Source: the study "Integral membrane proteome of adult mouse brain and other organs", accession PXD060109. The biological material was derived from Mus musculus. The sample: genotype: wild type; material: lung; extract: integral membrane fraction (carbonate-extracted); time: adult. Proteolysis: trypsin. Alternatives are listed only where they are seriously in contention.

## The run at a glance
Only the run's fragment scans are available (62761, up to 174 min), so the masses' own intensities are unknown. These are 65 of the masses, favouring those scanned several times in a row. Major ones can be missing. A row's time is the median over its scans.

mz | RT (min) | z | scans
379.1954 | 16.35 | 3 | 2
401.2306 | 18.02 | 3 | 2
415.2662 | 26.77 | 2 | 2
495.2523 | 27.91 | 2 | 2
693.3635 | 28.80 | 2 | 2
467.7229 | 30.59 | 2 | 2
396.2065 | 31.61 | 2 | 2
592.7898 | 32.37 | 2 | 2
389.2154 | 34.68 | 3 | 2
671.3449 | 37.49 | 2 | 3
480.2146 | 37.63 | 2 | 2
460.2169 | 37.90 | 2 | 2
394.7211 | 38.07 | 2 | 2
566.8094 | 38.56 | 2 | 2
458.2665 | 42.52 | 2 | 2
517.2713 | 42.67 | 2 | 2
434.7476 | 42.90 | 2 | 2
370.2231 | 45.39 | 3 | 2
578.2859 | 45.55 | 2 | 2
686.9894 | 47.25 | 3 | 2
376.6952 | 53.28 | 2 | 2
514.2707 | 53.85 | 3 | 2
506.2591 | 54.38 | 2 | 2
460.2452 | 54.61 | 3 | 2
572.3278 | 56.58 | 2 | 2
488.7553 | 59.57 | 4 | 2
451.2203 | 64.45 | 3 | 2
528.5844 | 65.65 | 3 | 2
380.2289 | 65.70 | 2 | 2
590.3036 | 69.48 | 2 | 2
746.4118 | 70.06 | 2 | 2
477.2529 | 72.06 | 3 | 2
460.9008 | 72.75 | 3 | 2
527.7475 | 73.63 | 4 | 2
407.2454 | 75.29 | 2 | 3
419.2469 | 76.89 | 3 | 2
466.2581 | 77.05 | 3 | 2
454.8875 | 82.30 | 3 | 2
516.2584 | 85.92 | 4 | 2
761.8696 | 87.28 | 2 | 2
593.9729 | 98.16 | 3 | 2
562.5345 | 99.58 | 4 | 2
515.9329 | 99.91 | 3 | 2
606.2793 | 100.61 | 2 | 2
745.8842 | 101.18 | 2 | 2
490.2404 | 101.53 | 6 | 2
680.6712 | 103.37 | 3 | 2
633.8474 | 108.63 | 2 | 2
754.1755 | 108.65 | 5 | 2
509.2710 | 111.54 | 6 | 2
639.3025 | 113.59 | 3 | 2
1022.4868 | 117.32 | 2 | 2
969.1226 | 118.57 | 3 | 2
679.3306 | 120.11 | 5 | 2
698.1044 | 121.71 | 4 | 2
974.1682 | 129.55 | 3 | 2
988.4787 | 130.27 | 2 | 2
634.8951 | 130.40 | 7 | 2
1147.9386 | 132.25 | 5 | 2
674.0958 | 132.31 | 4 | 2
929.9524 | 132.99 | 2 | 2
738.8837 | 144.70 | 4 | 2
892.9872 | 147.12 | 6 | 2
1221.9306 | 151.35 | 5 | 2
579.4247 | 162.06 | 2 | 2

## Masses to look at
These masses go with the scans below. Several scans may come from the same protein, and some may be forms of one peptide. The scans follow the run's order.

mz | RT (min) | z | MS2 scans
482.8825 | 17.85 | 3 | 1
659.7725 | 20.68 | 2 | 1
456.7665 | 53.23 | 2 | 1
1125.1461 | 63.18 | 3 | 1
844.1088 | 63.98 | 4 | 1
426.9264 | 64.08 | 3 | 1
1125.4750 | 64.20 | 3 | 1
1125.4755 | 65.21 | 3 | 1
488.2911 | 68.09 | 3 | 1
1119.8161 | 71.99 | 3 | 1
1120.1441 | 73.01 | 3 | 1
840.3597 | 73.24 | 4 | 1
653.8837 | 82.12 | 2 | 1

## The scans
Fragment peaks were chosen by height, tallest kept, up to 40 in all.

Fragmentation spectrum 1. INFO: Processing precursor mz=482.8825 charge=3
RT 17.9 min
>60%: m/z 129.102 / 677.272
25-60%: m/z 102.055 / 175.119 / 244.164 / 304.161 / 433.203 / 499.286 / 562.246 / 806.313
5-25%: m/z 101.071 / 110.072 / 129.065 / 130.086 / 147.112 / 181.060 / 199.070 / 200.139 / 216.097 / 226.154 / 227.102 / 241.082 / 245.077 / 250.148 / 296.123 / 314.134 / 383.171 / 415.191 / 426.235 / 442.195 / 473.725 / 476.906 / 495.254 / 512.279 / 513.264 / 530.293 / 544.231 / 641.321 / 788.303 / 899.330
Leading candidate: KAPESQEDEEER
Assignment confidence: almost certain, 99%
Peak labels: 677.272 = y5 | 562.246 = y4 | 102.055 = immonium E | 806.313 = y6 | 175.119 = y1 | 304.161 = y2 | 433.203 = y3 | 426.235 = b4 | 227.102 = internal-PE | 788.303 = y6-H2O | 544.231 = y4-H2O | 101.071 = immonium Q | 200.139 = b2 | 513.264 = b5 | 296.123 = internal-PES-H2O | 495.254 = b5-H2O | 641.321 = b6 | 314.134 = internal-PES | 442.195 = internal-PESQ | 245.077 = internal-ED | 415.191 = y3-H2O | 216.097 = internal-SQ

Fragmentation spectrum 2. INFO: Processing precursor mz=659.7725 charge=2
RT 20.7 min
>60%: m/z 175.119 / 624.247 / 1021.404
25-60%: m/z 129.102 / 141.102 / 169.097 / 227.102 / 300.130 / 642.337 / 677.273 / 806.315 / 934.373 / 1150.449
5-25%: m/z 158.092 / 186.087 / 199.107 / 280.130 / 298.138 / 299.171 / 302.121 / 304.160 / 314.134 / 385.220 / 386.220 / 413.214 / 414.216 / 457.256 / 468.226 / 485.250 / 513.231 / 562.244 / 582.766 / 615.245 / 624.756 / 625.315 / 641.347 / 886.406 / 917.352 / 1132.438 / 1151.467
Against scan 1, this peptide measures about 128.10 Da lighter. Shared peaks include scan 1's y1, y2, y4, y5 and y6. Shifted by that mass: scan 1's b4 to 298.138 (b3 here), b6 to 513.231 (b5 here).
Leading candidate: APESQEDEEER
Assignment confidence: almost certain, 99%
Peak labels: 1021.404 = y8 | 175.119 = y1 | 1150.449 = y9 | 141.102 = a2 | 806.315 = y6 | 169.097 = b2 | 227.102 = internal-PE | 934.373 = y7 | 677.273 = y5 | 199.107 = internal-PE-CO | 562.244 = y4 | 615.245 = y10-H2O(2+) | 304.160 = y2 | 298.138 = b3 | 1132.438 = y9-H2O | 917.352 = y7-NH3 | 314.134 = internal-PES | 158.092 = y1-NH3 | 513.231 = b5 | 280.130 = b3-H2O

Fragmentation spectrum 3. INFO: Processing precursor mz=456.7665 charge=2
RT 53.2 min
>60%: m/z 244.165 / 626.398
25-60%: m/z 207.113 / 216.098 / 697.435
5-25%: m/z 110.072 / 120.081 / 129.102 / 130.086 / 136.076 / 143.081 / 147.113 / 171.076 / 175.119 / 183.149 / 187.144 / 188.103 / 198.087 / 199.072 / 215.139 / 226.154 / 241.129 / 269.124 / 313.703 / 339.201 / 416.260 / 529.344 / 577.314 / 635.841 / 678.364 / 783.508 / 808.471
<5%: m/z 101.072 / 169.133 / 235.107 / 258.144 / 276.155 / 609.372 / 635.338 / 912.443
Leading candidate: NTAPIQLR
Assignment confidence: almost certain, 99%
Peak labels: 626.398 = y5 | 216.098 = b2 | 697.435 = y6 | 313.703 = y5(2+) | 175.119 = y1 | 188.103 = a2 | 198.087 = b2-H2O | 199.072 = b2-NH3 | 529.344 = y4 | 416.260 = y3 | 339.201 = internal-PIQ | 269.124 = b3-H2O | 101.072 = immonium Q | 609.372 = y5-NH3

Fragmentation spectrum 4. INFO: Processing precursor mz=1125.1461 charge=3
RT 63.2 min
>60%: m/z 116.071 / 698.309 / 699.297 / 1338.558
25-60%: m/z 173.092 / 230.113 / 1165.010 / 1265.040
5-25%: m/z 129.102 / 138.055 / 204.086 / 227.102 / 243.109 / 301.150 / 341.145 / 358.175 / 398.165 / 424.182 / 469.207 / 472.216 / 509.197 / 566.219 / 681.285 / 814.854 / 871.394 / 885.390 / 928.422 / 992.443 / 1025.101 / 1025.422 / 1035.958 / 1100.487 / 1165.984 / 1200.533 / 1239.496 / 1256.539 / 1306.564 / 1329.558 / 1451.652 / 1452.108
Leading candidate: KAPESQEDEEERAELNQSEEAEM[Oxidation]PENGAGGP
Assignment confidence: almost certain, 99%
Peak labels: 116.071 = y1 | 698.309 = y8 | 1338.558 = b23(2+) | 173.092 = y2 | 1265.040 = b22(2+) | 1165.010 = b20(2+) | 230.113 = y3 | 227.102 = internal-PE | 1200.533 = b21(2+) | 992.443 = b17(2+) | 1100.487 = b19(2+) | 814.854 = b14(2+) | 871.394 = b15(2+) | 681.285 = y8-NH3 | 1329.558 = b23-H2O(2+) | 243.109 = internal-NQ | 928.422 = b16(2+) | 341.145 = internal-PEN | 358.175 = y5 | 1256.539 = b22-NH3(2+) | 472.216 = y6 | 885.390 = b8 | 1035.958 = b18(2+) | 398.165 = internal-PENG | 301.150 = y4

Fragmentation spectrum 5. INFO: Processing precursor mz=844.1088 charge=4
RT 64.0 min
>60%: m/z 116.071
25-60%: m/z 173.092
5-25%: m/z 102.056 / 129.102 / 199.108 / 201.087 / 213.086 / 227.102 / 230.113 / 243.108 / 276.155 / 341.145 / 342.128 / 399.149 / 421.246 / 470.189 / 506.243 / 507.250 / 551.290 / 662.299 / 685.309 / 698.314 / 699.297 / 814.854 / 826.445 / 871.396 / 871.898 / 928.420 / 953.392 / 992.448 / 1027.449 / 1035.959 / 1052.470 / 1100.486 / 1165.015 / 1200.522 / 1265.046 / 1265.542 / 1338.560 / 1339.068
Same neutral mass as scan 4, at another charge. The peaks in common include that scan's b20(2+), b21(2+), b22(2+), b23(2+), y1, y2, y3 and y8.
Leading candidate: KAPESQEDEEERAELNQSEEAEM[Oxidation]PENGAGGP
Assignment confidence: highly likely, 90%
Peak labels: 116.071 = y1 | 173.092 = y2 | 1339.068 = b23(2+) iso1 | 1265.542 = b22(2+) iso1 | 871.898 = b15(2+) iso1 | 230.113 = y3 | 992.448 = b17(2+) | 814.854 = b14(2+) | 871.396 = b15(2+) | 928.420 = b16(2+) | 227.102 = internal-PE | 1100.486 = b19(2+) | 1165.015 = b20(2+) | 102.056 = immonium E | 1265.046 = b22(2+) | 1338.560 = b23(2+) | 698.314 = y8 | 1200.522 = b21(2+) | 1035.959 = b18(2+) | 1027.449 = b18-NH3(2+) | 199.108 = internal-PE-CO | 341.145 = internal-PEN | 243.108 = internal-NQ | 201.087 = internal-AE

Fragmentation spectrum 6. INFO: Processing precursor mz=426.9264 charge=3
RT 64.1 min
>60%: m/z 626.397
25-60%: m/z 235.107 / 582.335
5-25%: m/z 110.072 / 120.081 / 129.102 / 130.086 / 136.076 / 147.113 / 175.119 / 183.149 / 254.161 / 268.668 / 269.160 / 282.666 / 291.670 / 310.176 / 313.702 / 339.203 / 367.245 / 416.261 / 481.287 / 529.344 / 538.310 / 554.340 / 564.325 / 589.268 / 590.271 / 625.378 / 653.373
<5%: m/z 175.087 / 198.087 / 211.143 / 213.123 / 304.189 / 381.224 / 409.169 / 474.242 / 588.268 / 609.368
Against scan 3, this peptide measures about 366.24 Da heavier. Recurring here: scan 3's y1, y3, y4, y5 and y5(2+). Shifted by that mass: that scan's b2 to 582.335 (b5 here).
Leading candidate: RPLNTAPIQLR
Assignment confidence: almost certain, 99%
Peak labels: 626.397 = y5 | 582.335 = b5 | 564.325 = b5-H2O | 481.287 = b4 | 313.702 = y5(2+) | 175.119 = y1 | 554.340 = a5 | 529.344 = y4 | 416.261 = y3 | 183.149 = internal-PL-CO | 625.378 = a6 | 282.666 = b5-H2O(2+) | 653.373 = b6 | 367.245 = b3 | 254.161 = b2 | 339.203 = internal-PIQ | 291.670 = b5(2+) | 609.368 = y5-NH3 | 211.143 = internal-PL

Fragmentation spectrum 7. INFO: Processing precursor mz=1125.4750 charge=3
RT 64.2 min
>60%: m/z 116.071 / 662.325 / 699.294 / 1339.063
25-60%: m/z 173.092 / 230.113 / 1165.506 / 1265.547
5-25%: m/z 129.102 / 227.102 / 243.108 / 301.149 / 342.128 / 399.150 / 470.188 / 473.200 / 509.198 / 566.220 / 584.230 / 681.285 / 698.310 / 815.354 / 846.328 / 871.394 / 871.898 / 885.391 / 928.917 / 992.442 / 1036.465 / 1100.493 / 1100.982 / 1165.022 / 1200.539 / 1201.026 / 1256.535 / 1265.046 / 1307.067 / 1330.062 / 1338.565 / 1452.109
Leading candidate: KAPESQEDEEERAELN[Deamidated]QSEEAEM[Oxidation]PENGAGGP
Assignment confidence: about even, 40%
Could also be: KAPESQ[Deamidated]EDEEERAELNQSEEAEM[Oxidation]PENGAGGP [less likely, 35%]; KAPESQEDEEERAELNQSEEAEM[Oxidation]PEN[Deamidated]GAGGP [less likely, 5%]; another sequence or form [less likely, 20%]
Positional isomers that this scan does not fully resolve.
Peak labels, taking the likeliest candidate: 116.071 = y1 | 1339.063 = b23(2+) | 173.092 = y2 | 1265.547 = b22(2+) | 1165.506 = b20(2+) | 230.113 = y3 | 1201.026 = b21(2+) | 227.102 = internal-PE | 1100.982 = b19(2+) | 1330.062 = b23-H2O(2+) | 698.310 = y8 | 681.285 = y8-NH3 | 871.898 = b15(2+) iso1 | 584.230 = y7-NH3 | 928.917 = b16(2+) | 1256.535 = b22-H2O(2+) | 243.108 = internal-NGA | 871.394 = b15(2+) | 301.149 = y4 | 1452.109 = b25(2+) | 885.391 = b8 | 1036.465 = b18(2+)

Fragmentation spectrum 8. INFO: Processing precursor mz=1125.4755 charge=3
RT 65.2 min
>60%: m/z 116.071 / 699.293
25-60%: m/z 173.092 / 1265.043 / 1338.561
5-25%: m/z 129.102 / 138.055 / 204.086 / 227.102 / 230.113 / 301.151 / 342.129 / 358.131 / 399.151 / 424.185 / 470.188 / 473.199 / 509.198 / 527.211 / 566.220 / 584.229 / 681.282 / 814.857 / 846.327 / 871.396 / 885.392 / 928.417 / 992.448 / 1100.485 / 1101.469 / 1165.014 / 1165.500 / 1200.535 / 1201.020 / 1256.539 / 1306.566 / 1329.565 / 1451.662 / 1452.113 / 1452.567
Relative to scan 4, the neutral mass is about 0.99 Da heavier. Shared peaks include that scan's b20(2+), b21(2+), b22(2+), b23(2+), y1, y2, y3 and y4. Shifted by that mass: scan 4's y6 to 473.199, y8 to 699.293.
Leading candidate: KAPESQEDEEERAELNQSEEAEM[Oxidation]PEN[Deamidated]GAGGP
Assignment confidence: highly likely, 95%
Peak labels: 699.293 = y8 | 116.071 = y1 | 1338.561 = b23(2+) | 173.092 = y2 | 1265.043 = b22(2+) | 473.199 = y6 | 227.102 = internal-PE | 230.113 = y3 | 1165.014 = b20(2+) | 399.151 = internal-PEN[Deamidated]G | 992.448 = b17(2+) | 1100.485 = b19(2+) | 584.229 = y7-H2O | 470.188 = internal-PEN[Deamidated]GA | 1200.535 = b21(2+) | 681.282 = y8-H2O | 871.396 = b15(2+) | 846.327 = y9 | 928.417 = b16(2+) | 1256.539 = b22-NH3(2+) | 1329.565 = b23-H2O(2+) | 814.857 = b14(2+) | 527.211 = internal-PEN[Deamidated]GAG | 301.151 = y4 | 885.392 = b8 | 342.129 = internal-PEN[Deamidated]

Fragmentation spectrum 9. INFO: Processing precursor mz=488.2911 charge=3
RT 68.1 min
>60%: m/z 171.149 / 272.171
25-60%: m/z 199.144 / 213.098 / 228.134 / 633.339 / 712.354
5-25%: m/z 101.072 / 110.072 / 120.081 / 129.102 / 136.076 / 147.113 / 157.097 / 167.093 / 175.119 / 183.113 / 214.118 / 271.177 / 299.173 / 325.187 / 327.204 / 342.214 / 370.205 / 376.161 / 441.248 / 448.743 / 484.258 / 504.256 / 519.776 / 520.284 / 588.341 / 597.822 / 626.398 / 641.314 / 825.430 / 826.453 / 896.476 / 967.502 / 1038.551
Leading candidate: no peptide assigned

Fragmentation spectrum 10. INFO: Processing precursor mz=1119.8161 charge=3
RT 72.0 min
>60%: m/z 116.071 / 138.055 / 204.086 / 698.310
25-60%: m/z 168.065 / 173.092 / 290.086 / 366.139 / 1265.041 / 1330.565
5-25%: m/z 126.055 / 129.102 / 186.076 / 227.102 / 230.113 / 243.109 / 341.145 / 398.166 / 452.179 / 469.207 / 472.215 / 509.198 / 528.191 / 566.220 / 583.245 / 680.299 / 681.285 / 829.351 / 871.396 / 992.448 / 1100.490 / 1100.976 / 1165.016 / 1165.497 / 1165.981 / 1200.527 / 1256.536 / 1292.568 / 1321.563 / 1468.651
Relative to scan 5, this peptide measures about 15.98 Da lighter. Recurring here: scan 5's b19(2+), b20(2+), b21(2+), b22(2+), y1, y2, y3 and y8. Shifted by that mass, divided by the ion's charge: scan 5's b23(2+) to 1330.565.
Leading candidate: KAPESQEDEEERAELNQSEEAEMPENGAGGP
Assignment confidence: highly likely, 90%
Peak labels: 698.310 = y8 | 116.071 = y1 | 1330.565 = b23(2+) | 1265.041 = b22(2+) | 173.092 = y2 | 230.113 = y3 | 829.351 = y9 | 341.145 = internal-PEN | 227.102 = internal-PE | 1200.527 = b21(2+) | 398.166 = internal-PENG | 681.285 = y8-NH3 | 243.109 = internal-NQ | 1100.490 = b19(2+) | 469.207 = internal-PENGA | 1165.016 = b20(2+) | 1321.563 = b23-H2O(2+) | 992.448 = b17(2+) | 1256.536 = b22-NH3(2+) | 583.245 = y7-H2O | 680.299 = y8-H2O | 472.215 = y6 | 871.396 = b15(2+)

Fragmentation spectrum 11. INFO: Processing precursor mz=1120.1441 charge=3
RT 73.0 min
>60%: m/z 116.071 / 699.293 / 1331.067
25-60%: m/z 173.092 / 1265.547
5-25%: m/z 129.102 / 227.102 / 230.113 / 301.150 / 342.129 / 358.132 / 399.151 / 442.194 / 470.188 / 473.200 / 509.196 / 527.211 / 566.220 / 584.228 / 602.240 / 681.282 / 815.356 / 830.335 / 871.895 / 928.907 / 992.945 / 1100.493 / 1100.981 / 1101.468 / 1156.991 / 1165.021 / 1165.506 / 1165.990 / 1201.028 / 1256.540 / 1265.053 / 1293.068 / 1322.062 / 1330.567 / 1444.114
Relative to scan 10, the neutral mass is about 0.98 Da heavier. The peaks in common include scan 10's b19(2+), b22(2+), b23(2+), y1, y2 and y3. Moved by the same mass: that scan's y6 to 473.200, y8 to 699.293, y9 to 830.335.
Leading candidate: KAPESQEDEEERAELNQSEEAEMPEN[Deamidated]GAGGP
Assignment confidence: about even, 60%
Could also be: KAPESQ[Deamidated]EDEEERAELNQSEEAEMPENGAGGP [less likely, 5%]; another sequence or form [less likely, 35%]
Positional isomers that this scan does not fully resolve.
Peak labels, taking the likeliest candidate: 699.293 = y8 | 116.071 = y1 | 173.092 = y2 | 830.335 = y9 | 230.113 = y3 | 227.102 = internal-PE | 1265.053 = b22(2+) | 399.151 = internal-PEN[Deamidated]G | 1322.062 = b23-NH3(2+) | 473.200 = y6 | 1330.567 = b23(2+) | 470.188 = internal-PEN[Deamidated]GA | 342.129 = internal-PEN[Deamidated] | 681.282 = y8-H2O | 584.228 = y7-H2O | 1256.540 = b22-NH3(2+) | 442.194 = internal-PESQ | 602.240 = y7 | 1100.493 = b19(2+) | 527.211 = internal-PEN[Deamidated]GAG | 301.150 = y4

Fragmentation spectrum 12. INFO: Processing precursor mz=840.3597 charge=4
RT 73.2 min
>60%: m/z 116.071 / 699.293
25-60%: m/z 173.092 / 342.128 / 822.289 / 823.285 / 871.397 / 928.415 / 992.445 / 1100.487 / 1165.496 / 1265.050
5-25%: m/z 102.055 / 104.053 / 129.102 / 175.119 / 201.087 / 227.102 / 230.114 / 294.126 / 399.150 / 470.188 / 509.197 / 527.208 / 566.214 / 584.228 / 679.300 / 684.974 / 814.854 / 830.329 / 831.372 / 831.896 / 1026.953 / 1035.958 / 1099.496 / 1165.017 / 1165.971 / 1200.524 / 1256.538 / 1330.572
Against scan 10, this peptide measures about 0.98 Da heavier. Recurring here: scan 10's b19(2+), b20(2+), b21(2+), b22(2+), b23(2+), y1, y2 and y3. Moved by the same mass: scan 10's y8 to 699.293, y9 to 830.329.
Leading candidate: KAPESQEDEEERAELNQSEEAEMPEN[Deamidated]GAGGP
Assignment confidence: highly likely, 90%
Peak labels: 116.071 = y1 | 699.293 = y8 | 173.092 = y2 | 992.445 = b17(2+) | 1265.050 = b22(2+) | 1100.487 = b19(2+) | 871.397 = b15(2+) | 928.415 = b16(2+) | 342.128 = internal-PEN[Deamidated] | 1330.572 = b23(2+) | 1165.017 = b20(2+) | 102.055 = immonium E | 814.854 = b14(2+) | 227.102 = internal-PE | 399.150 = internal-PEN[Deamidated]G | 230.114 = y3 | 830.329 = y9 | 470.188 = internal-PEN[Deamidated]GA | 1035.958 = b18(2+) | 1200.524 = b21(2+) | 1256.538 = b22-NH3(2+) | 1026.953 = b18-H2O(2+) | 104.053 = immonium M | 201.087 = internal-AE | 584.228 = y7-H2O | 527.208 = internal-PEN[Deamidated]GAG

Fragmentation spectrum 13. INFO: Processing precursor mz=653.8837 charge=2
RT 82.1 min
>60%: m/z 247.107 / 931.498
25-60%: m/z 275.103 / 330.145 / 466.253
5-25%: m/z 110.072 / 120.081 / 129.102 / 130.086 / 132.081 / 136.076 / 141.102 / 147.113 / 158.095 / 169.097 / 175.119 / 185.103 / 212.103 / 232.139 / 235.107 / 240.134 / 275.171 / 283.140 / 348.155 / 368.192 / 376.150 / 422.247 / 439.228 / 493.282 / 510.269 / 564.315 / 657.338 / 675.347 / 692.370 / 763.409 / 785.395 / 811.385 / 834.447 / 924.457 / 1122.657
Leading candidate: none found

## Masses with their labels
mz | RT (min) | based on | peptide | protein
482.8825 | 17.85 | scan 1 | KAPESQEDEEER | Ager
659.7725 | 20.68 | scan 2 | APESQEDEEER | Ager
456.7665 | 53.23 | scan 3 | NTAPIQLR | Ager
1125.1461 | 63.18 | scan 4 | KAPESQEDEEERAELNQSEEAEM[Oxidation]PENGAGGP | Ager
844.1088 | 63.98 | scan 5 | KAPESQEDEEERAELNQSEEAEM[Oxidation]PENGAGGP | Ager
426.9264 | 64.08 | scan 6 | RPLNTAPIQLR | Ager
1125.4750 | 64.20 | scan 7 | KAPESQEDEEERAELN[Deamidated]QSEEAEM[Oxidation]PENGAGGP (site uncertain) | Ager
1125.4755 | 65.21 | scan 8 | KAPESQEDEEERAELNQSEEAEM[Oxidation]PEN[Deamidated]GAGGP | Ager
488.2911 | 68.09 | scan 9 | not assigned | -
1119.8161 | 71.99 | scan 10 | KAPESQEDEEERAELNQSEEAEMPENGAGGP | Ager
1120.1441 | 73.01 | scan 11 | KAPESQEDEEERAELNQSEEAEMPEN[Deamidated]GAGGP (uncertain) | Ager, if the peptide is right
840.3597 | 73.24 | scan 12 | KAPESQEDEEERAELNQSEEAEMPEN[Deamidated]GAGGP | Ager
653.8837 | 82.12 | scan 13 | not assigned | -

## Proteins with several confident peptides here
- Scans 1, 2, 3, 4, 5, 6, 7, 8, 10 and 12: 5 peptides of Advanced glycosylation end product-specific receptor (Ager, Q62151). These scans cover residues 216-226 and 372-402 of its 402 residues. Scan 11 may belong here too.